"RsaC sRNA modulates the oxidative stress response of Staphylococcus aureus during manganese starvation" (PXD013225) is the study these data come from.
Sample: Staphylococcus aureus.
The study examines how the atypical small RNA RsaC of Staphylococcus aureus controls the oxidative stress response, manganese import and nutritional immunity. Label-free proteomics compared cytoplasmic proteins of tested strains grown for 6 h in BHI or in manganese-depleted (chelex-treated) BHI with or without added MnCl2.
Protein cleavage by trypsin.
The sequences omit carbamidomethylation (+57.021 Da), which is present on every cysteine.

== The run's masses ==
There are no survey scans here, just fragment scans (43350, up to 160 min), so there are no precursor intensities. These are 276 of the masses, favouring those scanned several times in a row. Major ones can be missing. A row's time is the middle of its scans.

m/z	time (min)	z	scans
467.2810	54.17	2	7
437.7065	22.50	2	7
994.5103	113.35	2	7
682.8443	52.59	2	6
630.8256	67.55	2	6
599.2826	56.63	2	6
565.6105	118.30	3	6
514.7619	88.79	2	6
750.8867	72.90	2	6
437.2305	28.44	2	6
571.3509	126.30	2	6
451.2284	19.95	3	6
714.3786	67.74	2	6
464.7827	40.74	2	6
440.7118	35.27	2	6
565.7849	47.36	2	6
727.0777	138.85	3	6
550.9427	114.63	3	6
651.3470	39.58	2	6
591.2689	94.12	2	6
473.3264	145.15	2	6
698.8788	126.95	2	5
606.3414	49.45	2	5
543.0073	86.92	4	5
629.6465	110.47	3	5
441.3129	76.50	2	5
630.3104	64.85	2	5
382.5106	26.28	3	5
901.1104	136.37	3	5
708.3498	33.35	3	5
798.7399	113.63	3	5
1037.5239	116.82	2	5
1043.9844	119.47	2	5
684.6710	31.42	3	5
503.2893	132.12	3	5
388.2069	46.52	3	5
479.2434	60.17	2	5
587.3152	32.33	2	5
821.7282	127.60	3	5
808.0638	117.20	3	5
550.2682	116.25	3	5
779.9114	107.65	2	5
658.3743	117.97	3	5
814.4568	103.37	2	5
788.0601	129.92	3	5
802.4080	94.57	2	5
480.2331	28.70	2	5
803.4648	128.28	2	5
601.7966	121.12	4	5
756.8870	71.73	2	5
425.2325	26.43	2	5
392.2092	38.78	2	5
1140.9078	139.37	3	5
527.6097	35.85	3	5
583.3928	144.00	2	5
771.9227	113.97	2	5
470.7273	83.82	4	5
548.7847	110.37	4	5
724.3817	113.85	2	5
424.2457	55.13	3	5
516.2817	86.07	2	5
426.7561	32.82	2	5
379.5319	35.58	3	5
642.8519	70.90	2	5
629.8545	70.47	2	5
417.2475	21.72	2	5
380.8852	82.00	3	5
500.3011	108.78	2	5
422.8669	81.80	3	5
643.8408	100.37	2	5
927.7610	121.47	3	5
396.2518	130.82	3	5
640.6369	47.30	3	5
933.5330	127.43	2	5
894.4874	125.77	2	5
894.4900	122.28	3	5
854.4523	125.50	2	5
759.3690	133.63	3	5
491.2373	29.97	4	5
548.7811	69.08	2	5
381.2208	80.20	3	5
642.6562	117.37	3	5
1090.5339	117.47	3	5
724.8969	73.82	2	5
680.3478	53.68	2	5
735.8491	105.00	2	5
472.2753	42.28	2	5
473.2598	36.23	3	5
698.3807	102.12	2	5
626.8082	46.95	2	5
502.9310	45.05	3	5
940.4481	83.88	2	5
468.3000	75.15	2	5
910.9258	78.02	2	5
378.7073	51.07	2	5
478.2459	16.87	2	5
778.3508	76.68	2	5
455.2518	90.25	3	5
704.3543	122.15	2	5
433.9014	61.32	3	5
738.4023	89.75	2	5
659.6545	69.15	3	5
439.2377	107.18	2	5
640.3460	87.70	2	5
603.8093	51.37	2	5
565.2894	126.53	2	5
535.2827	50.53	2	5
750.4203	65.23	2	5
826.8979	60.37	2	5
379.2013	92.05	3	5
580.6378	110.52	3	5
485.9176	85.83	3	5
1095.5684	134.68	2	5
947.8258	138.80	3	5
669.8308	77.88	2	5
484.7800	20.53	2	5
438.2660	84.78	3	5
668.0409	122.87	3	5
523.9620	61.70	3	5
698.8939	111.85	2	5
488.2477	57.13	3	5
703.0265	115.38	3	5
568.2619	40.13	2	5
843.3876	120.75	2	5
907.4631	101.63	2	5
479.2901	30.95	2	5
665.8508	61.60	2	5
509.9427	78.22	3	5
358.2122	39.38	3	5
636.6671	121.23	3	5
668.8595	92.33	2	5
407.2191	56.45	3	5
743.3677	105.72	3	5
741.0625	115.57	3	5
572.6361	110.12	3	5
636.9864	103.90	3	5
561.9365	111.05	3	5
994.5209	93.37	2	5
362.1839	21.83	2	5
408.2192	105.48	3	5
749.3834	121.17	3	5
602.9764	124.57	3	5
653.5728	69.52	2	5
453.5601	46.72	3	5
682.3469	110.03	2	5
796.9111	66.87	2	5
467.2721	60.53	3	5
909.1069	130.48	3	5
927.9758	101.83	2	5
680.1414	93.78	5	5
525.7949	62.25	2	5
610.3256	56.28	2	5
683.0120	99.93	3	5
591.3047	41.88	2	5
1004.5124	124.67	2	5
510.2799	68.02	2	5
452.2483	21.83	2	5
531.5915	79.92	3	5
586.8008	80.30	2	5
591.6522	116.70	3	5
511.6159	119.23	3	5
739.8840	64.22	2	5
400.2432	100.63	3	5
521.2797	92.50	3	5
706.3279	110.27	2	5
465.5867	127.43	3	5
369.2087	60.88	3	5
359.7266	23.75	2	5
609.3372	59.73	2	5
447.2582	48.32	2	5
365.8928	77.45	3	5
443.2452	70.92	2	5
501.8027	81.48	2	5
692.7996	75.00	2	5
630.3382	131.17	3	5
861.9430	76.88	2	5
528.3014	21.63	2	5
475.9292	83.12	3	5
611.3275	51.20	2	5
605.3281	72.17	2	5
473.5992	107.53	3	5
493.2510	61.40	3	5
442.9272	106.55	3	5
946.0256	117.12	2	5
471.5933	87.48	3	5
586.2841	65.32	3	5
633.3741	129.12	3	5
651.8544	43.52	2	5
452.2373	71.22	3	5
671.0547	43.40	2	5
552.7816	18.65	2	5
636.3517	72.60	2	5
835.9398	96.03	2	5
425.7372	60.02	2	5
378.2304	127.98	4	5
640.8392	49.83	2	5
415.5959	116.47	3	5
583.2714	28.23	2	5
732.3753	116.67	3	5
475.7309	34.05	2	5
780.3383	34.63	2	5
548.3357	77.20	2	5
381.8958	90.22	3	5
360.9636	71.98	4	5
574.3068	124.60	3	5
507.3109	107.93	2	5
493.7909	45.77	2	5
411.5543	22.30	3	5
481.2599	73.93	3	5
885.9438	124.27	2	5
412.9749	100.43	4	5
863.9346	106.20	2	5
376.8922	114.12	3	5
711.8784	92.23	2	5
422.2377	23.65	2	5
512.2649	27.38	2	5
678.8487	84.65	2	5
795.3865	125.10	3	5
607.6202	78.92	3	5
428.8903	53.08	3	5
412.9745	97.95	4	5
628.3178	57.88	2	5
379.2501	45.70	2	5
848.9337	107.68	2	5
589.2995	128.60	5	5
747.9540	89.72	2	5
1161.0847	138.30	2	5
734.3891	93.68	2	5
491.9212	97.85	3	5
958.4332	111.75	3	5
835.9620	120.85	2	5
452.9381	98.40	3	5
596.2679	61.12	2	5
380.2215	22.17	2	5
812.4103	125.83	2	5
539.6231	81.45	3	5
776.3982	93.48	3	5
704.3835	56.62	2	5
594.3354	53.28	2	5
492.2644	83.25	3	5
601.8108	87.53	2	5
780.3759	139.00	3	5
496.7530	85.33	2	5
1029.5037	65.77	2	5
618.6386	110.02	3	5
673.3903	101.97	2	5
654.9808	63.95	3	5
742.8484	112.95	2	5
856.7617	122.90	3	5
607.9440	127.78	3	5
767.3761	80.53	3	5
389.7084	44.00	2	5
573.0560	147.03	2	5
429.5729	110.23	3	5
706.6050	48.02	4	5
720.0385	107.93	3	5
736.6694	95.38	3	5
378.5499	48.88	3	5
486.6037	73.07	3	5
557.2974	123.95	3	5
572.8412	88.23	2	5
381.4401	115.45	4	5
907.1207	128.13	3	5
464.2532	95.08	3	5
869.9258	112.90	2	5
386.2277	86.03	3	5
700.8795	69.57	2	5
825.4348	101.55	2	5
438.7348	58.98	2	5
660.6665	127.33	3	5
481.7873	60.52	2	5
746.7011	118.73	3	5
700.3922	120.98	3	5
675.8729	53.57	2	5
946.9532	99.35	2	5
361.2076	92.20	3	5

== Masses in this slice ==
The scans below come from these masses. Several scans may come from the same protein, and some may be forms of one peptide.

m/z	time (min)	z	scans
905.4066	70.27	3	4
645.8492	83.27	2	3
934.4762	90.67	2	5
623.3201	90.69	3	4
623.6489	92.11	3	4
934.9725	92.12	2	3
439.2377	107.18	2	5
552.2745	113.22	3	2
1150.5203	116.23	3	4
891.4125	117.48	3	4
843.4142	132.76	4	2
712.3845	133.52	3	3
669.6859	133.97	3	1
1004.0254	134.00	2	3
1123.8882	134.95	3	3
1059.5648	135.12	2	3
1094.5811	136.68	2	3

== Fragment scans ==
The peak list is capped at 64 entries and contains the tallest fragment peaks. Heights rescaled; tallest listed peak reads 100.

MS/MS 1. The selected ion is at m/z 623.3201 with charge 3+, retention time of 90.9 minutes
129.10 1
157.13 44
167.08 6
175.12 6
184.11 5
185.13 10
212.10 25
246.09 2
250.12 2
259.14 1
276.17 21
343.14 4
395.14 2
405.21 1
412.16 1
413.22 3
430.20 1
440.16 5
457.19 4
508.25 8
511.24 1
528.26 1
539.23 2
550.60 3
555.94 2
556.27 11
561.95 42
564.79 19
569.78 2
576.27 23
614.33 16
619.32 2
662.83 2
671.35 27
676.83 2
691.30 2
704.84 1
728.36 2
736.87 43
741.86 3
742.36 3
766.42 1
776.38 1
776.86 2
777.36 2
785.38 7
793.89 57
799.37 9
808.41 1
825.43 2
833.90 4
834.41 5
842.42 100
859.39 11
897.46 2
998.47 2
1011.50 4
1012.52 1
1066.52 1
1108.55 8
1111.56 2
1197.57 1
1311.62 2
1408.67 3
Labelled peaks: 157.13 a2 | 175.12 y1 | 184.11 int PN-CO | 185.13 b2 | 212.10 int PN | 246.09 int NM | 259.14 y2-NH3 | 276.17 y2 | 343.14 int PNM | 405.21 y3 | 430.20 y8 2+ | 457.19 int PNMN | 508.25 y9 2+ | 561.95 y15 3+ | 564.79 y10 2+ | 576.27 y5 | 614.33 y11 2+ | 662.83 y12-NH3 2+ | 671.35 y12 2+ | 691.30 y6 | 736.87 y13 2+ | 785.38 y14-NH3 2+ | 793.89 y14 2+ | 833.90 y15-NH3 2+ | 834.41 y15-NH3 2+ M+1 | 842.42 y15 2+ | 859.39 y8 | 998.47 y9-NH3 | 1111.56 y10-NH3
Proposed peptide: AIPNMNVIRPADGNETR
Match probability: 99%
Source protein: Transketolase (tkt, P66962)

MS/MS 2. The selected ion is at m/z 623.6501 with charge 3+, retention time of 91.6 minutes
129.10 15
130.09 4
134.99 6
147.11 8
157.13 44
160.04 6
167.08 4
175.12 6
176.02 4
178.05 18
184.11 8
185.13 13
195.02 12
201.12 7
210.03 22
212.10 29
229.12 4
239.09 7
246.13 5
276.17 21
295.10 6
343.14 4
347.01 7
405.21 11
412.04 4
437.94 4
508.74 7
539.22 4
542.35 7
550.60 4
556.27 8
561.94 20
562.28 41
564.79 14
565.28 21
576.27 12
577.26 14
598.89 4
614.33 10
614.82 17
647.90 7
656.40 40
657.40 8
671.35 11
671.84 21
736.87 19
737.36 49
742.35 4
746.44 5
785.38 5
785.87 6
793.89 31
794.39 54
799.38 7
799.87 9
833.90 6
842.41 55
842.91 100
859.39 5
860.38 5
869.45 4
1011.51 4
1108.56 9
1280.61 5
Compared with scan 1, the neutral mass is about 0.99 Da heavier. Recurring here: scan 1's b2, y1, y2 and y3. Shifted by that mass, divided by the ion's charge: that scan's y5 to 577.26, y8 to 860.38, y9 2+ to 508.74, y10 2+ to 565.28, y11 2+ to 614.82.
Labelled peaks: 157.13 a2 | 175.12 y1 | 184.11 int PN-CO | 185.13 b2 | 212.10 int PN | 276.17 y2 | 343.14 int PNM | 405.21 y3 | 508.74 y9 2+ | 562.28 y15 3+ | 565.28 y10 2+ | 577.26 y5 | 614.82 y11 2+ | 671.84 y12 2+ | 737.36 y13 2+ | 785.38 y14-H2O 2+ | 785.87 y14-NH3 2+ | 794.39 y14 2+ | 833.90 y15-H2O 2+ | 842.91 y15 2+ | 860.38 y8
Proposed peptide: AIPNMNVIRPADGN[+0.9840]ETR
Match probability: 85%
Could also be: AIPNMN[+0.9840]VIRPADGNETR (5%)
The peaks do not settle the modification site.
Source protein: Transketolase (tkt, P66962)

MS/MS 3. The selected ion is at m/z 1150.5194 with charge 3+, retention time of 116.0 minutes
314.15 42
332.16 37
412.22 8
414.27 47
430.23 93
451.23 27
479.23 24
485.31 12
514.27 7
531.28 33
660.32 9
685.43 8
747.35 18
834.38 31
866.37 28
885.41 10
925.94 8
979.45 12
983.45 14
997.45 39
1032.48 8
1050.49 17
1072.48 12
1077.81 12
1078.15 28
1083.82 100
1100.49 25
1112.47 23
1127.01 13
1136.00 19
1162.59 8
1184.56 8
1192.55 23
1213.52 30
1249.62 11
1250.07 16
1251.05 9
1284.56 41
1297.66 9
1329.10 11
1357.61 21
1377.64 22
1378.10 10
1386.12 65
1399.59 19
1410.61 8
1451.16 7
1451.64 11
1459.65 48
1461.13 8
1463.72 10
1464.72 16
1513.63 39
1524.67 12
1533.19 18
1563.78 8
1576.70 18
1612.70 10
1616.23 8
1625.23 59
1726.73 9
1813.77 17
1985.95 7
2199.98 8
Labelled peaks: 314.15 int PSF-H2O | 332.16 int PSF | 412.22 y4-H2O | 430.23 y4 | 479.23 int PSFF | 514.27 b5-H2O | 531.28 y5 | 660.32 y6 | 747.35 y7 | 834.38 y8 | 997.45 y9 | 1083.82 y32 3+ | 1100.49 y21 2+ | 1112.47 y10 | 1127.01 y22-H2O 2+ | 1136.00 y22 2+ | 1192.55 y23 2+ | 1213.52 y11 | 1250.07 y24 2+ | 1284.56 y12 | 1329.10 y26 2+ | 1357.61 y27 2+ | 1386.12 y28 2+ | 1399.59 y13 | 1451.64 b29-NH3 2+ | 1459.65 y29 2+ | 1513.63 y14 | 1524.67 y30-NH3 2+ | 1533.19 y30 2+ | 1576.70 y31 2+ | 1612.70 y15 | 1616.23 y32-H2O 2+ | 1625.23 y32 2+ | 1726.73 y16 | 1813.77 y17 | 2199.98 y21
Proposed peptide: TVPSFFGGSADLAGSNKSNVNDATDYSSETPEGK
Match probability: 90%
Source protein: Transketolase (tkt, P66962)

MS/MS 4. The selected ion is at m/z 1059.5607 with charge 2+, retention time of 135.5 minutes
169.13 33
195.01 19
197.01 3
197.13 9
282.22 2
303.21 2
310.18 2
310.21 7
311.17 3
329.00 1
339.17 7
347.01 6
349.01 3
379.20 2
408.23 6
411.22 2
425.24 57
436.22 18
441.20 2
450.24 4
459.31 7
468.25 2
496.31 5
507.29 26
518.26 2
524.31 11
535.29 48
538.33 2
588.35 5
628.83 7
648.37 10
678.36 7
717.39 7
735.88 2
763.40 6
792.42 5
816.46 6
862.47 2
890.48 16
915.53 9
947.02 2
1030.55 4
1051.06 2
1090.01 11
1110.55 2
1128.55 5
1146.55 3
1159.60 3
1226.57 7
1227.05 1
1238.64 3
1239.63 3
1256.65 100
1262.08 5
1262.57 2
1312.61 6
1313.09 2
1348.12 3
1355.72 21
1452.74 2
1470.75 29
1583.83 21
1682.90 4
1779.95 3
Labelled peaks: 169.13 int PV-CO | 197.13 int PV | 303.21 y2 | 310.21 int LPV | 311.17 a3 | 339.17 b3 | 408.23 a4 | 425.24 int PVLD | 436.22 b4 | 441.20 int DVPE | 459.31 y4 | 507.29 a5 | 518.26 b5-NH3 | 524.31 int PVLDV | 535.29 b5 | 588.35 y5 | 628.83 y11 2+ | 648.37 b6 | 678.36 y12 2+ | 717.39 y6 | 735.88 y13 2+ | 763.40 b7 | 792.42 y14 2+ | 816.46 y7 | 862.47 b8 | 890.48 y16 2+ | 915.53 y8 | 947.02 y17 2+ | 1030.55 y9 | 1159.60 y10 | 1238.64 y11-H2O | 1239.63 y11-NH3 | 1256.65 y11 | 1355.72 y12 | 1452.74 y13-H2O | 1470.75 y13 | 1583.83 y14 | 1682.90 y15 | 1779.95 y16
Proposed peptide: [-17.0265]-QNLPVLDVPEDVVEEGVRK
Match probability: 99%
Source protein: Transketolase (tkt, P66962)

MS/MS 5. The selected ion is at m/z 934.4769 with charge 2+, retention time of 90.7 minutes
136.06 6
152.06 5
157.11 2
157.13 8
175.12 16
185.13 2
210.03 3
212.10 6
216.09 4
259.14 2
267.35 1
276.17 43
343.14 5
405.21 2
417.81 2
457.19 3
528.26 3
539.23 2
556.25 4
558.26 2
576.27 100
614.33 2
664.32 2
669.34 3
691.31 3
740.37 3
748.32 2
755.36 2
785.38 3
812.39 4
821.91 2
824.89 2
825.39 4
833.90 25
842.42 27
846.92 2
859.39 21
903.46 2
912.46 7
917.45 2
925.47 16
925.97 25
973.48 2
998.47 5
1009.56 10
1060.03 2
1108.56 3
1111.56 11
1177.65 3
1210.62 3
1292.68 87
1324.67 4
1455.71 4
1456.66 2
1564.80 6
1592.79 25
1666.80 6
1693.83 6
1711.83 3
The same neutral mass as scan 1, at another charge and at about the same time. Recurring here: scan 1's y1, y2, y3, y5, y6, y8, y11 2+ and y15 2+.
Labelled peaks: 157.11 y1-H2O | 157.13 a2 | 175.12 y1 | 185.13 b2 | 212.10 int PN | 259.14 y2-NH3 | 276.17 y2 | 343.14 int PNM | 405.21 y3 | 457.19 int PNMN | 556.25 int PNMNV | 558.26 y5-H2O | 576.27 y5 | 614.33 y11 2+ | 669.34 int PNMNVI | 691.31 y6 | 740.37 b7 | 785.38 y14-NH3 2+ | 833.90 y15-NH3 2+ | 842.42 y15 2+ | 859.39 y8 | 925.47 parent-H2O 2+ | 925.97 parent-NH3 2+ | 998.47 y9-NH3 | 1009.56 b9 | 1111.56 y10-NH3 | 1177.65 b11 | 1210.62 y11-NH3 | 1292.68 b12 | 1324.67 y12-NH3 | 1455.71 y13-NH3 | 1564.80 a15 | 1592.79 b15 | 1666.80 y15-NH3 | 1693.83 b16
Proposed peptide: AIPNMNVIRPADGNETR
Match probability: 99%
Source protein: Transketolase (tkt, P66962)

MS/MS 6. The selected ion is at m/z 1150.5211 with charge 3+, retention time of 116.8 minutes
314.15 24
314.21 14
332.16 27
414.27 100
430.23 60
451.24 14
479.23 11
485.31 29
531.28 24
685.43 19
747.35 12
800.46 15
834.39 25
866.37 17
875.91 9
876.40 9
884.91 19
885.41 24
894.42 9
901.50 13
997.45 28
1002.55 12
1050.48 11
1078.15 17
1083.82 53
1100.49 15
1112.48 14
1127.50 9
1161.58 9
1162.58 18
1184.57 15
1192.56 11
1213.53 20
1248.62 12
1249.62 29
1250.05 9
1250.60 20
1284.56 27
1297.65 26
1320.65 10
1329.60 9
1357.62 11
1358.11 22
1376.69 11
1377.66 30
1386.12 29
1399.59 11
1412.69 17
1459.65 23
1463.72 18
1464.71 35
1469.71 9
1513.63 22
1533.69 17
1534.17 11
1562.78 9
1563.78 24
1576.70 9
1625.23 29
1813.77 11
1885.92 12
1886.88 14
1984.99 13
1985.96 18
Same precursor as scan 3. Recurring here: that scan's y23 2+, y24 2+, y27 2+, y28 2+, y29 2+, y31 2+, y32 2+ and y32 3+.
Labelled peaks: 314.15 int PSF-H2O | 332.16 int PSF | 430.23 y4 | 479.23 int PSFF | 531.28 y5 | 747.35 y7 | 834.39 y8 | 997.45 y9 | 1083.82 y32 3+ | 1100.49 y21 2+ | 1112.48 y10 | 1127.50 y22-NH3 2+ | 1192.56 y23 2+ | 1213.53 y11 | 1250.05 y24 2+ | 1250.60 b13 | 1284.56 y12 | 1357.62 y27 2+ | 1358.11 y27 2+ M+1 | 1386.12 y28 2+ | 1399.59 y13 | 1459.65 y29 2+ | 1513.63 y14 | 1576.70 y31 2+ | 1625.23 y32 2+ | 1813.77 y17
Proposed peptide: TVPSFFGGSADLAGSNKSNVNDATDYSSETPEGK
Match probability: 99%
Source protein: Transketolase (tkt, P66962)
Probable second peptide in the scan: TIVFNTNHQELDGSETVVSGASCTTNSLAPVAK, charge 3, m/z 1149.90; its peaks: 314.21 b3 | 414.27 y4 | 485.31 y5 | 685.43 y7 | 1184.57 b10 | 1248.62 y12 | 1297.65 b11 | 1376.69 y14 | 1412.69 b12 | 1463.72 y15 | 1469.71 b13 | 1562.78 y16

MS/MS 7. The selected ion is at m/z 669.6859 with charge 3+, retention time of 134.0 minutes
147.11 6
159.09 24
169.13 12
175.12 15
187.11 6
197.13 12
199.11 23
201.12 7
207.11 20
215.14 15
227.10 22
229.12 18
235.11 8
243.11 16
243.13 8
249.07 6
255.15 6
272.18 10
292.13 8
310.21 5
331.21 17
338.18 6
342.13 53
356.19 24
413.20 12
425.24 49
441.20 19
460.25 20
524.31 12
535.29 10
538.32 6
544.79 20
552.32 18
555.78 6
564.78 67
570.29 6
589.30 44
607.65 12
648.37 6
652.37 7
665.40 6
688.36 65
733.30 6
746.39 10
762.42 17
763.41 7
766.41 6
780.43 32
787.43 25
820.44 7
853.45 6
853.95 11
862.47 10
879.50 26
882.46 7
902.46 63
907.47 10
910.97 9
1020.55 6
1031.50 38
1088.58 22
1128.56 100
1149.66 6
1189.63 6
Labelled peaks: 169.13 int PV-CO | 175.12 y1 | 197.13 int PV | 199.11 int PE-CO | 201.12 int LD-CO | 227.10 int PE | 229.12 int LD | 243.11 b2 | 310.21 int LPV | 331.21 y3 | 338.18 b3-H2O | 342.13 int PED | 356.19 b3 | 425.24 int PVLD | 441.20 int DVPE | 460.25 y4 | 524.31 int PVLDV | 535.29 b5-NH3 | 552.32 b5 | 555.78 y10-H2O 2+ | 564.78 y10 2+ | 589.30 y5 | 648.37 b6-NH3 | 665.40 b6 | 688.36 y6 | 762.42 b7-H2O | 780.43 b7 | 787.43 y7 | 862.47 b8-NH3 | 879.50 b8 | 902.46 y8 | 1031.50 y9 | 1128.56 y10
Proposed peptide: QNLPVLDVPEDVVEEGVR
Match probability: 99%
Source protein: Transketolase (tkt, P66962)

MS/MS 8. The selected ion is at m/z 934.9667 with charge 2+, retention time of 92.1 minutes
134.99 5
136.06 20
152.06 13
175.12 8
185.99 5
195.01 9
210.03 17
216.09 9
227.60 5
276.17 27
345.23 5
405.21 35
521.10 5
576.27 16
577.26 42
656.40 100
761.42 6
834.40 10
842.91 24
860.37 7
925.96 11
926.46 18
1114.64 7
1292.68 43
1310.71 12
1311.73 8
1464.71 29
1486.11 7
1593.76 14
Same neutral mass as scan 2, in a different charge state. Shared peaks include scan 2's y1, y2, y3, y5, y8 and y15 2+.
Labelled peaks: 175.12 y1 | 276.17 y2 | 405.21 y3 | 577.26 y5 | 834.40 y15-NH3 2+ | 842.91 y15 2+ | 860.37 y8 | 925.96 parent-H2O 2+ | 926.46 parent-NH3 2+ | 1292.68 b12 | 1464.71 b14 | 1593.76 b15
Proposed peptide: AIPNMNVIRPADGN[+0.9840]ETR
Match probability: 90%
Source protein: Transketolase (tkt, P66962)

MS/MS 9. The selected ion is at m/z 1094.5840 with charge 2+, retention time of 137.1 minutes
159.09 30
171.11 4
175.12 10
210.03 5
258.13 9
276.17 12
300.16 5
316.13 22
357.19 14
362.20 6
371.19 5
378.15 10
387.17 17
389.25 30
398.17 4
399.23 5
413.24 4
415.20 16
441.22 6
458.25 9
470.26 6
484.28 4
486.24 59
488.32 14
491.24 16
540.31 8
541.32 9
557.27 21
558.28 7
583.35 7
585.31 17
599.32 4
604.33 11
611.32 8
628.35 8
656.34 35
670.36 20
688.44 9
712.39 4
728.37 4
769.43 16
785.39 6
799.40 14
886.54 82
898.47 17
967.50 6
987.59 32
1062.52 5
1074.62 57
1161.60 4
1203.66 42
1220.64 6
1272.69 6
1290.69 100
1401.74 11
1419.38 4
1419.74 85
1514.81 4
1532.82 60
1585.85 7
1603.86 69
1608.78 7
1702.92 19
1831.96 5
Labelled peaks: 159.09 imm(W) | 171.11 b2 | 175.12 y1 | 258.13 int AW | 276.17 y2 | 300.16 int EVA | 316.13 int WE | 357.19 b3 | 387.17 int AWE | 389.25 y3 | 399.23 int PTSL | 413.24 int EVAL | 415.20 int WEV | 486.24 b4 | 488.32 y4 | 585.31 b5 | 628.35 a6 | 656.34 b6 | 688.44 y6 | 769.43 b7 | 886.54 y8 | 898.47 b8 | 967.50 b9-H2O | 987.59 y9 | 1074.62 y10 | 1203.66 y11 | 1272.69 y12-H2O | 1290.69 y12 | 1419.74 y13 | 1514.81 y14-H2O | 1532.82 y14 | 1585.85 y15-H2O | 1603.86 y15 | 1702.92 y16 | 1831.96 y17
Proposed peptide: VAWEVALESESTPTSLVLTR
Match probability: 99%
Source protein: Transketolase (tkt, P66962)

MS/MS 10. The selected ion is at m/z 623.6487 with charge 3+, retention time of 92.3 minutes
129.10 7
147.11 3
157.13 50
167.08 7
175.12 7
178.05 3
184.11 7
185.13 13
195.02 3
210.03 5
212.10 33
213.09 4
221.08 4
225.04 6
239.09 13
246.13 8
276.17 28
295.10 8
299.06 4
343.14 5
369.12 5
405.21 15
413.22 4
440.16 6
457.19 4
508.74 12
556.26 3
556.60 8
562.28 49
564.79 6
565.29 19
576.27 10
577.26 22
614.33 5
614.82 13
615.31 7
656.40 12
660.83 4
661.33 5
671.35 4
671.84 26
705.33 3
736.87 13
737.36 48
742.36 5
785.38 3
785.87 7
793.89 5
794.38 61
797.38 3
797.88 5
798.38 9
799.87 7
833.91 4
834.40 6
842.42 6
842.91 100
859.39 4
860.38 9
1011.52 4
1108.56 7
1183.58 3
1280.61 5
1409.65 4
Same precursor as scan 2. Shared peaks include scan 2's y9 2+, y10 2+, y11 2+, y12 2+, y13 2+, y14 2+, y15 2+ and y15 3+.
Labelled peaks: 157.13 a2 | 175.12 y1 | 184.11 int PN-CO | 185.13 b2 | 212.10 int PN | 276.17 y2 | 343.14 int PNM | 405.21 y3 | 457.19 int PNMN | 508.74 y9 2+ | 556.26 int PNMNV | 562.28 y15 3+ | 565.29 y10 2+ | 577.26 y5 | 614.82 y11 2+ | 671.84 y12 2+ | 737.36 y13 2+ | 785.38 y14-H2O 2+ | 785.87 y14-NH3 2+ | 794.38 y14 2+ | 833.91 y15-H2O 2+ | 834.40 y15-NH3 2+ | 842.91 y15 2+ | 860.38 y8
Proposed peptide: AIPNMNVIRPADGN[+0.9840]ETR
Match probability: 95%
Source protein: Transketolase (tkt, P66962)

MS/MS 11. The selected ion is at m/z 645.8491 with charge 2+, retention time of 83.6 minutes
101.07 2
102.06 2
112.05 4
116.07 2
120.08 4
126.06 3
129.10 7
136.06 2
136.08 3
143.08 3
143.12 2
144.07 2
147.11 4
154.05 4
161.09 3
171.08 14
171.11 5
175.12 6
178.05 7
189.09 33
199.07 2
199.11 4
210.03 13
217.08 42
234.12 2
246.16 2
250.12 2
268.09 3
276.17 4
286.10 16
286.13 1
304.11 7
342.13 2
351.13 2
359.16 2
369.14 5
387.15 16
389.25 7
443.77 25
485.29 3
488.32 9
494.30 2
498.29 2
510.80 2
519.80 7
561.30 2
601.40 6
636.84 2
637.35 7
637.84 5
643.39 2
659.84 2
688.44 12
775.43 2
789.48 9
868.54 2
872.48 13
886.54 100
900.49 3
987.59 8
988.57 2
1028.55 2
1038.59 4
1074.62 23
Against scan 9, this peptide measures about 897.47 Da lighter. The peaks in common include scan 9's y1, y2, y3, y4, y6, y8, y9 and y10.
Labelled peaks: 102.06 imm(E) | 171.11 int TP-CO | 175.12 y1 | 189.09 a2 | 199.07 b2-H2O | 199.11 int TP | 217.08 b2 | 276.17 y2 | 286.10 b3-H2O | 304.11 b3 | 387.15 b4-H2O | 389.25 y3 | 443.77 y8 2+ | 485.29 y9-H2O 2+ | 488.32 y4 | 494.30 y9 2+ | 498.29 int PTSLV | 601.40 y5 | 636.84 parent-H2O 2+ | 688.44 y6 | 789.48 y7 | 886.54 y8 | 987.59 y9 | 1074.62 y10
Proposed peptide: SESTPTSLVLTR
Match probability: 99%
Source protein: Transketolase (tkt, P66962)

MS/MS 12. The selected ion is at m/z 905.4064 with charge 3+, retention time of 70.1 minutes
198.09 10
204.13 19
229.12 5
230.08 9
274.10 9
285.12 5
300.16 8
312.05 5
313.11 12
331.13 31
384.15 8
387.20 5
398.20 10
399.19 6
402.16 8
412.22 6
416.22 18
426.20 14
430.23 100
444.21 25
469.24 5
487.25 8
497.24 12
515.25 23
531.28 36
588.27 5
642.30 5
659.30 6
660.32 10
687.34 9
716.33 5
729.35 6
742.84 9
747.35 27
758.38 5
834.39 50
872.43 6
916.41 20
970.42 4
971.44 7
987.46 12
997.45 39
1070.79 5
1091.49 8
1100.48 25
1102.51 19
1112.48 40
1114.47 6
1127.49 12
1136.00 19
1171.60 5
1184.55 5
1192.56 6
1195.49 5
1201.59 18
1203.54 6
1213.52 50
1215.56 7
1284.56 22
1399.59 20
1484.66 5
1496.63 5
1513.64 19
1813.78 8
Relative to scan 3, the neutral mass is about 735.34 Da lighter. The peaks in common include scan 3's y11, y12, y13, y14, y17, y21 2+, y22 2+ and y23 2+.
Labelled peaks: 198.09 b3-H2O | 204.13 y2 | 229.12 int DL | 230.08 int ND | 274.10 int SAD | 300.16 int ADL | 313.11 b4-H2O | 331.13 b4 | 387.20 int GSNK | 402.16 int NDAT | 412.22 y4-H2O | 416.22 a5 | 426.20 b5-H2O | 430.23 y4 | 444.21 b5 | 497.24 b6-H2O | 515.25 b6 | 531.28 y5 | 659.30 b8 | 660.32 y6 | 729.35 y7-H2O | 742.84 b16-NH3 2+ | 747.35 y7 | 834.39 y8 | 971.44 y18 2+ | 997.45 y9 | 1091.49 y21-H2O 2+ | 1100.48 y21 2+ | 1102.51 b12 | 1112.48 y10 | 1127.49 y22-NH3 2+ | 1136.00 y22 2+ | 1184.55 b13-NH3 | 1192.56 y23 2+ | 1201.59 b13 | 1213.52 y11 | 1284.56 y12 | 1399.59 y13 | 1484.66 b16-NH3 | 1513.64 y14 | 1813.78 y17
Proposed peptide: GSADLAGSNKSNVNDATDYSSETPEGK
Match probability: 99%
Source protein: Transketolase (tkt, P66962)

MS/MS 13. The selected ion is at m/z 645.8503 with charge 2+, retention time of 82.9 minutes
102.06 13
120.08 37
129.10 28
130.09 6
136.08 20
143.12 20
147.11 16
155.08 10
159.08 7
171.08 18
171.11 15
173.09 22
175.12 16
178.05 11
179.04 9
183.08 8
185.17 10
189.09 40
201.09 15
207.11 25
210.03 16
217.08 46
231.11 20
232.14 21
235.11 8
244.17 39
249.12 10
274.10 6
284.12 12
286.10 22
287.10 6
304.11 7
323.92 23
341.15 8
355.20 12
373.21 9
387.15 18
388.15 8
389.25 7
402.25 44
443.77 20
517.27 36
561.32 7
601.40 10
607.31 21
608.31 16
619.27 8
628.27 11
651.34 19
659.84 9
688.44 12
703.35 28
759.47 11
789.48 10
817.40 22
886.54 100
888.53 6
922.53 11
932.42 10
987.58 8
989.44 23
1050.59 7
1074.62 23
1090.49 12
The same precursor as scan 11. The peaks in common include scan 11's y3, y5, y6, y7, y8, y8 2+, y9 and y10.
Labelled peaks: 102.06 imm(E) | 175.12 y1 | 189.09 a2 | 217.08 b2 | 286.10 b3-H2O | 304.11 b3 | 387.15 b4-H2O | 389.25 y3 | 443.77 y8 2+ | 601.40 y5 | 688.44 y6 | 789.48 y7 | 886.54 y8 | 987.58 y9 | 1074.62 y10
Proposed peptide: SESTPTSLVLTR
Match probability: 99%
Source protein: Transketolase (tkt, P66962)

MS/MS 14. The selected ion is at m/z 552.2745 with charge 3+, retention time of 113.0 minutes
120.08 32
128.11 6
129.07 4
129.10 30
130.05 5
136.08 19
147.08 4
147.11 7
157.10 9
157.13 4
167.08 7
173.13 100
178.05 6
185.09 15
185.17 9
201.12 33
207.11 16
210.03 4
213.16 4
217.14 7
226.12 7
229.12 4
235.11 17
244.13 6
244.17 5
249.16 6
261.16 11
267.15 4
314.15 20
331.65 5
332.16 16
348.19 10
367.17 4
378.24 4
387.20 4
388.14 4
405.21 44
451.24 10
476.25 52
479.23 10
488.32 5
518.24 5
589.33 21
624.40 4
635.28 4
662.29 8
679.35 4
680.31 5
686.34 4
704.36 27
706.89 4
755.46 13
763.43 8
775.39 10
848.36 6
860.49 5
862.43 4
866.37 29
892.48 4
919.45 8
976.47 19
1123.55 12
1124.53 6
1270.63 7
Labelled peaks: 120.08 imm(F) | 129.07 int AG | 129.10 y1-H2O | 147.11 y1 | 157.10 int PS-CO | 167.08 int PS-H2O | 173.13 a2 | 185.09 int PS | 201.12 b2 | 207.11 int SF-CO | 229.12 int DL | 235.11 int SF | 244.13 y2-NH3 | 261.16 y2 | 314.15 int PSF-H2O | 332.16 int PSF | 348.19 y3 | 387.20 y4-H2O | 405.21 y4 | 476.25 y5 | 479.23 int PSFF | 589.33 y6 | 679.35 b6 | 686.34 y7-H2O | 704.36 y7 | 775.39 y8 | 862.43 y9 | 919.45 y10 | 976.47 y11 | 1123.55 y12
Proposed peptide: TVPSFFGGSADLAGSNK
Match probability: 99%
Source protein: Transketolase (tkt, P66962)

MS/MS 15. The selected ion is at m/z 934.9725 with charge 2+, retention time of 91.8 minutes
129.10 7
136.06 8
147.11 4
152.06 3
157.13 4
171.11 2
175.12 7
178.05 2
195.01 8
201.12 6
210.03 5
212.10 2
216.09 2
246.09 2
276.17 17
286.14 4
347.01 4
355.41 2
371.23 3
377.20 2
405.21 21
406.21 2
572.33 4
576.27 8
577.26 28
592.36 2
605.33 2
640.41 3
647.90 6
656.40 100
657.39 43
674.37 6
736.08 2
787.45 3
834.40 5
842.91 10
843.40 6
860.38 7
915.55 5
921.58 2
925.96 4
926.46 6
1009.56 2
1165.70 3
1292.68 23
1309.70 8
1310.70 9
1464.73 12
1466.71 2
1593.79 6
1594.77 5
The same neutral mass as scan 2, in a different charge state and at about the same time. Shared peaks include scan 2's y1, y2, y3, y5, y8 and y15 2+.
Labelled peaks: 157.13 a2 | 175.12 y1 | 276.17 y2 | 405.21 y3 | 577.26 y5 | 834.40 y15-NH3 2+ | 842.91 y15 2+ | 860.38 y8 | 925.96 parent-H2O 2+ | 926.46 parent-NH3 2+ | 1009.56 b9 | 1292.68 b12 | 1464.73 b14 | 1593.79 b15
Proposed peptide: AIPNMNVIRPADGN[+0.9840]ETR
Match probability: 80%
Source protein: Transketolase (tkt, P66962), if the peptide is right

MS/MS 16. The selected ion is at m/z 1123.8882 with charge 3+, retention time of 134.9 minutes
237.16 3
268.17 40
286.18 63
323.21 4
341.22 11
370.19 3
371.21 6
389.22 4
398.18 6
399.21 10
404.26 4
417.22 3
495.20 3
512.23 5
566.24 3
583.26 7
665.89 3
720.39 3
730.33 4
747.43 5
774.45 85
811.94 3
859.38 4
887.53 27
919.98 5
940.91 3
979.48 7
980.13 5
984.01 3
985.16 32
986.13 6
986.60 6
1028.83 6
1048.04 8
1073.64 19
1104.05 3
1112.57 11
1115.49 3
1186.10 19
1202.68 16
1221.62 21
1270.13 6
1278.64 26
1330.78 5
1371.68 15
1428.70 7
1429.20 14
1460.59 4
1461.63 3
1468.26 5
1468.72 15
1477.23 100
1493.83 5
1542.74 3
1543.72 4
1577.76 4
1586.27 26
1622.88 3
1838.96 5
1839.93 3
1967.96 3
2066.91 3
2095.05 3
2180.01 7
Labelled peaks: 268.17 b3-H2O | 286.18 b3 | 389.22 a4 | 398.18 int PNW | 399.21 b4-H2O | 404.26 y3 | 417.22 b4 | 512.23 int PNWN | 583.26 int PNWNA | 665.89 y12 2+ | 730.33 int PNWNAF | 747.43 y13 2+ | 774.45 y7 | 811.94 y14 2+ | 887.53 y8 | 919.98 y16 2+ | 984.01 y17 2+ | 986.60 y9 | 1028.83 y26 3+ | 1048.04 y18 2+ | 1073.64 y10 | 1104.05 y19-NH3 2+ | 1112.57 y19 2+ | 1186.10 y20 2+ | 1202.68 y11 | 1221.62 y21 2+ | 1270.13 y22-NH3 2+ | 1278.64 y22 2+ | 1330.78 y12 | 1371.68 y23 2+ | 1428.70 y24 2+ | 1429.20 y24 2+ M+1 | 1468.72 y25-NH3 2+ | 1477.23 y25 2+ | 1493.83 y13 | 1542.74 y26 2+ | 1577.76 y27-NH3 2+ | 1586.27 y27 2+ | 1622.88 y14 | 1838.96 y16 | 2095.05 y18
Proposed peptide: VVSMPNWNAFEQQSEEYKESVIPSSVTKR
Match probability: 99%
Source protein: Transketolase (tkt, P66962)

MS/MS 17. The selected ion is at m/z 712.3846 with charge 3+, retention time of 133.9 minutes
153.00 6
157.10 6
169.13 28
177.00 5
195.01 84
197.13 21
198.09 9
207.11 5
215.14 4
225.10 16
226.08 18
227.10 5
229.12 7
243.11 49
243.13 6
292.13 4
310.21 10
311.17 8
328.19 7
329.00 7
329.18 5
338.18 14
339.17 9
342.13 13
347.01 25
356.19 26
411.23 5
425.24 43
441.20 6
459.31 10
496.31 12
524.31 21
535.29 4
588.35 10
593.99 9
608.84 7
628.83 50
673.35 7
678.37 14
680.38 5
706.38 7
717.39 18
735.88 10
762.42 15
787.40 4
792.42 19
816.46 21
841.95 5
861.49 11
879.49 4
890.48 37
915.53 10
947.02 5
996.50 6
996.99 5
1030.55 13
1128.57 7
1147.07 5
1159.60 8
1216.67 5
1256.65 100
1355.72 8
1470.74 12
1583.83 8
Relative to scan 4, the neutral mass is about 17.03 Da heavier. Recurring here: scan 4's y12, y12 2+, y13, y13 2+, y14, y14 2+, y16 2+ and y17 2+. Moved by the same mass: that scan's b3 to 356.19, b8 to 879.49.
Labelled peaks: 157.10 int GV | 169.13 int PV-CO | 197.13 int PV | 225.10 b2-H2O | 226.08 b2-NH3 | 227.10 int PE | 229.12 int LD | 243.11 b2 | 310.21 int LPV | 328.19 int VLD | 338.18 b3-H2O | 339.17 b3-NH3 | 342.13 int PED | 356.19 b3 | 425.24 int PVLD | 441.20 int DVPE | 459.31 y4 | 524.31 int PVLDV | 535.29 b5-NH3 | 588.35 y5 | 593.99 y16 3+ | 628.83 y11 2+ | 678.37 y12 2+ | 706.38 parent-H2O 3+ | 717.39 y6 | 735.88 y13 2+ | 762.42 b7-H2O | 792.42 y14 2+ | 816.46 y7 | 841.95 y15 2+ | 861.49 b8-H2O | 879.49 b8 | 890.48 y16 2+ | 915.53 y8 | 947.02 y17 2+ | 1030.55 y9 | 1159.60 y10 | 1256.65 y11 | 1355.72 y12 | 1470.74 y13 | 1583.83 y14
Proposed peptide: QNLPVLDVPEDVVEEGVRK
Match probability: 99%
Source protein: Transketolase (tkt, P66962)

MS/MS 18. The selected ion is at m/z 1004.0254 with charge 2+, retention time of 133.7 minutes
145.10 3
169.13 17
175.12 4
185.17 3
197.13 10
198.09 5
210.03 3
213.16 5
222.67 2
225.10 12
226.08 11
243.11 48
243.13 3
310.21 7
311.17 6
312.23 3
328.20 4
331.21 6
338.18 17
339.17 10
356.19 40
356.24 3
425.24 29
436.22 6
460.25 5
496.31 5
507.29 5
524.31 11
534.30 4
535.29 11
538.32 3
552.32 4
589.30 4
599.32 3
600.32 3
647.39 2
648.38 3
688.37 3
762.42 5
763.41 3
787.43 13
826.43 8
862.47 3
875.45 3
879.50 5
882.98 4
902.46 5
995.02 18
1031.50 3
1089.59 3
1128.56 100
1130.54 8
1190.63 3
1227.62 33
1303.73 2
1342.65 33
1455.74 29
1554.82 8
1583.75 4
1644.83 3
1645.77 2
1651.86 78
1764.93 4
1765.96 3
Same neutral mass as scan 7, at another charge and at about the same time. Recurring here: scan 7's y3, y4, y5, y6, y7, y8, y9 and y10.
Labelled peaks: 169.13 int PV-CO | 175.12 y1 | 185.17 int VL-CO | 197.13 int PV | 213.16 int VL | 225.10 b2-H2O | 226.08 b2-NH3 | 243.11 b2 | 310.21 int LPV | 328.20 a3 | 331.21 y3 | 338.18 b3-H2O | 339.17 b3-NH3 | 356.19 b3 | 425.24 int PVLD | 436.22 b4-NH3 | 460.25 y4 | 524.31 int PVLDV | 534.30 b5-H2O | 535.29 b5-NH3 | 552.32 b5 | 589.30 y5 | 647.39 b6-H2O | 648.38 b6-NH3 | 688.37 y6 | 762.42 b7-H2O | 763.41 b7-NH3 | 787.43 y7 | 826.43 y15 2+ | 862.47 b8-NH3 | 879.50 b8 | 882.98 y16 2+ | 902.46 y8 | 995.02 parent-H2O 2+ | 1031.50 y9 | 1128.56 y10 | 1227.62 y11 | 1342.65 y12 | 1455.74 y13 | 1554.82 y14 | 1651.86 y15 | 1764.93 y16
Proposed peptide: QNLPVLDVPEDVVEEGVR
Match probability: 99%
Source protein: Transketolase (tkt, P66962)

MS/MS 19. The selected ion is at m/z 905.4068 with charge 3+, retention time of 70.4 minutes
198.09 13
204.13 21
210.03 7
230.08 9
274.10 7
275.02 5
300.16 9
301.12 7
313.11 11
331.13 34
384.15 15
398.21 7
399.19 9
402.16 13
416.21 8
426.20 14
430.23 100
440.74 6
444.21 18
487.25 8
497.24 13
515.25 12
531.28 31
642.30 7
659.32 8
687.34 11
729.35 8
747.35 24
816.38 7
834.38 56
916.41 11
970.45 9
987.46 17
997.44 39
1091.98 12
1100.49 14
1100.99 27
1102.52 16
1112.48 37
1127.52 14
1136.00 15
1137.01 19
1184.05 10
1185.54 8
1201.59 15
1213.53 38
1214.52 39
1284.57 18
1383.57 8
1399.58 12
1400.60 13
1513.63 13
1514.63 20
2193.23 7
Same precursor as scan 12 and at about the same time. Recurring here: that scan's y9, y10, y11, y12, y13, y14, y21 2+ and y22 2+.
Labelled peaks: 198.09 b3-H2O | 204.13 y2 | 230.08 int ND | 274.10 int SAD | 300.16 int ADL | 313.11 b4-H2O | 331.13 b4 | 402.16 int NDAT | 416.21 a5 | 426.20 b5-H2O | 430.23 y4 | 444.21 b5 | 487.25 a6 | 497.24 b6-H2O | 515.25 b6 | 531.28 y5 | 642.30 y6-H2O | 729.35 y7-H2O | 747.35 y7 | 816.38 y8-H2O | 834.38 y8 | 970.45 b11-H2O | 997.44 y9 | 1091.98 y21-NH3 2+ | 1100.49 y21 2+ | 1100.99 y21 2+ M+1 | 1102.52 b12 | 1112.48 y10 | 1136.00 y22 2+ | 1184.05 y23-NH3 2+ | 1201.59 b13 | 1213.53 y11 | 1214.52 y11 M+1 | 1284.57 y12 | 1399.58 y13 | 1513.63 y14 | 1514.63 y14 M+1
Proposed peptide: GSADLAGSNKSNVNDATDYSSETPEGK
Match probability: 99%
Source protein: Transketolase (tkt, P66962)

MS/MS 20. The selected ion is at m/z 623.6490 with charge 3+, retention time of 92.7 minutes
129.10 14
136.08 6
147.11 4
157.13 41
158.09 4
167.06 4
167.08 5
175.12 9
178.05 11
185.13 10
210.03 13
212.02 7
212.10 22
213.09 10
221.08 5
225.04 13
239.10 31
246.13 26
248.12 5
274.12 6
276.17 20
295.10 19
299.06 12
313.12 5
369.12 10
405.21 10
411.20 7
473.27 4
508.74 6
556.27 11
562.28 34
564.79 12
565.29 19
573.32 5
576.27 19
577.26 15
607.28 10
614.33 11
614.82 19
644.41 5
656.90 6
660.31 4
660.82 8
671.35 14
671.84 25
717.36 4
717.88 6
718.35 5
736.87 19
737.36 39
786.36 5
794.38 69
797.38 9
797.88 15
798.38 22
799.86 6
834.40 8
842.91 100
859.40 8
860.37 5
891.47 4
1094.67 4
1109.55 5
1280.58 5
The same precursor as scan 10 and at about the same time. Recurring here: that scan's y9 2+, y10 2+, y11 2+, y12 2+, y13 2+, y14 2+, y15 2+ and y15 3+.
Labelled peaks: 157.13 a2 | 158.09 y1-NH3 | 175.12 y1 | 185.13 b2 | 212.10 int PN | 276.17 y2 | 405.21 y3 | 508.74 y9 2+ | 556.27 y10-H2O 2+ | 562.28 y15 3+ | 565.29 y10 2+ | 577.26 y5 | 614.82 y11 2+ | 671.84 y12 2+ | 737.36 y13 2+ | 794.38 y14 2+ | 797.38 b15 2+ | 797.88 b15 2+ M+1 | 798.38 b15 2+ M+2 | 834.40 y15-NH3 2+ | 842.91 y15 2+ | 860.37 y8
Proposed peptide: AIPNMNVIRPADGN[+0.9840]ETR
Match probability: 55%
Could also be: AIPN[+0.9840]MNVIRPADGNETR (25%); AIPNMN[+0.9840]VIRPADGNETR (10%)
The peaks do not settle the modification site.
Source protein: Transketolase (tkt, P66962)

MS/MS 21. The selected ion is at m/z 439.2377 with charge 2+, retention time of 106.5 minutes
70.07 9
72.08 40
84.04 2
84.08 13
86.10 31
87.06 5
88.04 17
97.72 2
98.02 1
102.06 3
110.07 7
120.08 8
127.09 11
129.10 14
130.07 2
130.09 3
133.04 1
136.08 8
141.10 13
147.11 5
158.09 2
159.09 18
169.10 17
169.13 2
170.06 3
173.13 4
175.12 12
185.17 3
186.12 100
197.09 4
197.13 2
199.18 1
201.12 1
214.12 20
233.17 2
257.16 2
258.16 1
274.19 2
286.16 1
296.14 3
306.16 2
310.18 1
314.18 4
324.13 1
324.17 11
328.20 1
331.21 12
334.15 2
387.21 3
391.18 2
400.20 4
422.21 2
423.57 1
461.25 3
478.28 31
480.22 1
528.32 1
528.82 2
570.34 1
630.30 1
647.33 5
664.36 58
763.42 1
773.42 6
Labelled peaks: 72.08 imm(V) | 87.06 a1 | 120.08 imm(F) | 158.09 y1-NH3 | 159.09 imm(W) | 175.12 y1 | 186.12 a2 | 197.09 b2-NH3 | 214.12 b2 | 257.16 y2-NH3 | 258.16 int VW-CO | 274.19 y2 | 286.16 int VW | 306.16 int WF-CO | 314.18 y3-NH3 | 324.17 y5-NH3 2+ | 331.21 y3 | 334.15 int WF | 391.18 int WFG | 400.20 b3 | 461.25 y4-NH3 | 478.28 y4 | 647.33 y5-NH3 | 664.36 y5 | 763.42 y6
Proposed peptide: NVWFGVR
Match probability: 99%
Source protein: Transketolase (tkt, P66962)

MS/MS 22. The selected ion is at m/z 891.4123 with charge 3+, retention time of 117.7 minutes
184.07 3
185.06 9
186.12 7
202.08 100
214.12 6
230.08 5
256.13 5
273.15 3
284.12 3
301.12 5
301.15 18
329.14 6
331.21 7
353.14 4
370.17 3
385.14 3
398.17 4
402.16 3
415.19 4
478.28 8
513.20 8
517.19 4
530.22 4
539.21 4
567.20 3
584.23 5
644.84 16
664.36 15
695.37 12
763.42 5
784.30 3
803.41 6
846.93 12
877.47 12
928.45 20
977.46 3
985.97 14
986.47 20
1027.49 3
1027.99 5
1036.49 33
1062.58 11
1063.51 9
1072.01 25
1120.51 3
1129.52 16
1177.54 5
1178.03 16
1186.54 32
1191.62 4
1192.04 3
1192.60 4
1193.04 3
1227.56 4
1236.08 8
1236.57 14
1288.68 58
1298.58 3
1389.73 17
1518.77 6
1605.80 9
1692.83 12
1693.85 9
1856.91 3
Compared with scan 21, this peptide measures about 1794.75 Da heavier. Shared peaks include that scan's y3, y4, y5 and y6.
Labelled peaks: 184.07 b2-H2O | 185.06 b2-NH3 | 186.12 int GK | 202.08 b2 | 214.12 int NV | 230.08 int ND | 273.15 a3 | 284.12 b3-NH3 | 301.12 int NDA | 301.15 b3 | 329.14 int VND | 331.21 y3 | 398.17 b4-NH3 | 402.16 int NDAT | 415.19 b4 | 478.28 y4 | 513.20 b5-NH3 | 530.22 b5 | 584.23 b6-NH3 | 644.84 y11 2+ | 664.36 y5 | 695.37 y12 2+ | 763.42 y6 | 803.41 y14 2+ | 846.93 y15 2+ | 877.47 y7 | 928.45 y16 2+ | 977.46 y17-NH3 2+ | 985.97 y17 2+ | 986.47 y17 2+ M+1 | 1027.49 y18-H2O 2+ | 1027.99 y18-NH3 2+ | 1036.49 y18 2+ | 1062.58 y9 | 1063.51 y19-NH3 2+ | 1072.01 y19 2+ | 1120.51 y20-H2O 2+ | 1129.52 y20 2+ | 1177.54 y21-H2O 2+ | 1178.03 y21-NH3 2+ | 1186.54 y21 2+ | 1191.62 y10 | 1227.56 y22-NH3 2+ | 1236.08 y22 2+ | 1288.68 y11 | 1389.73 y12 | 1518.77 y13 | 1605.80 y14 | 1692.83 y15
Proposed peptide: SNVNDATDYSSETPEGKNVWFGVR
Match probability: 99%
Source protein: Transketolase (tkt, P66962)

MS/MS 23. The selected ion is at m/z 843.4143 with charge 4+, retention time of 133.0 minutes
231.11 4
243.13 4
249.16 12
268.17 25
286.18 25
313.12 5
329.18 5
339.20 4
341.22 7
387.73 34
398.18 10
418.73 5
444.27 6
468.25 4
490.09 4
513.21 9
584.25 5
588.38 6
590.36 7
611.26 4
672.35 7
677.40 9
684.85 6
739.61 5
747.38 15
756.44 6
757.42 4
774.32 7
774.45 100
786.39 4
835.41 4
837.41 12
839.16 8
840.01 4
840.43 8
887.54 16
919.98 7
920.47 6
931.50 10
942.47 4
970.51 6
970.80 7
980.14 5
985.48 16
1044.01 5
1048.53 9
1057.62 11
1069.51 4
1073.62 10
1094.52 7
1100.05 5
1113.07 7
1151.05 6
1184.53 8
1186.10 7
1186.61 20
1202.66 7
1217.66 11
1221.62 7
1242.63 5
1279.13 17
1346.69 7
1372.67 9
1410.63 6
Relative to scan 16, this peptide measures about 0.99 Da heavier. The peaks in common include scan 16's b3, y7, y8, y11, y16 2+, y20 2+ and y21 2+. Moved by the same mass, divided by the ion's charge: that scan's y22 2+ to 1279.13.
Labelled peaks: 268.17 b3-H2O | 286.18 b3 | 339.20 y6 2+ | 387.73 y7 2+ | 398.18 int PNW | 444.27 y8 2+ | 513.21 int PNWN[+0.9840] | 584.25 int PNWN[+0.9840]A | 590.36 y5 | 677.40 y6 | 756.44 y7-H2O | 757.42 y7-NH3 | 774.45 y7 | 839.16 parent-NH3 4+ | 887.54 y8 | 919.98 y16 2+ | 985.48 y25 3+ | 1186.10 y20 2+ | 1202.66 y11 | 1221.62 y21 2+ | 1279.13 y22 2+
Proposed peptide: VVSMPNWN[+0.9840]AFEQQSEEYKESVIPSSVTKR
Match probability: 70%
Could also be: VVSMPN[+0.9840]WNAFEQQSEEYKESVIPSSVTKR (5%)
The peaks do not settle the modification site.
Source protein: Transketolase (tkt, P66962), if the peptide is right

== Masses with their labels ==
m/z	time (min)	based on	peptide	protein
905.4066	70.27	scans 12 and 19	GSADLAGSNKSNVNDATDYSSETPEGK	tkt
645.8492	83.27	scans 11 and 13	SESTPTSLVLTR	tkt
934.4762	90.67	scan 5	AIPNMNVIRPADGNETR	tkt
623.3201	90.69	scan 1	AIPNMNVIRPADGNETR	tkt
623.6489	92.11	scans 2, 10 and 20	AIPNMNVIRPADGN[+0.9840]ETR	tkt
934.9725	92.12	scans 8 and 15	AIPNMNVIRPADGN[+0.9840]ETR	tkt
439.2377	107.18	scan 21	NVWFGVR	tkt
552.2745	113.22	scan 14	TVPSFFGGSADLAGSNK	tkt
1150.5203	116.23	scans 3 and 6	TVPSFFGGSADLAGSNKSNVNDATDYSSETPEGK	tkt
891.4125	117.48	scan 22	SNVNDATDYSSETPEGKNVWFGVR	tkt
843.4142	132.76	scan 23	VVSMPNWN[+0.9840]AFEQQSEEYKESVIPSSVTKR (uncertain)	tkt, if the peptide is right
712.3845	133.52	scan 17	QNLPVLDVPEDVVEEGVRK	tkt
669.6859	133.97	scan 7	QNLPVLDVPEDVVEEGVR	tkt
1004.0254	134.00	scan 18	QNLPVLDVPEDVVEEGVR	tkt
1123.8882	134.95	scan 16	VVSMPNWNAFEQQSEEYKESVIPSSVTKR	tkt
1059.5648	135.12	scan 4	[-17.0265]-QNLPVLDVPEDVVEEGVRK	tkt
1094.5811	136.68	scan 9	VAWEVALESESTPTSLVLTR	tkt

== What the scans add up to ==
- Scans 1, 2, 3, 4, 5, 6, 7, 8, 9, 10, 11, 12, 13, 14, 16, 17, 18, 19, 20, 21 and 22: 11 peptides of Transketolase (tkt, P66962). These scans cover residues 369-409, 483-538 and 580-608 of its 662 residues. Scans 15 and 23 may belong here too.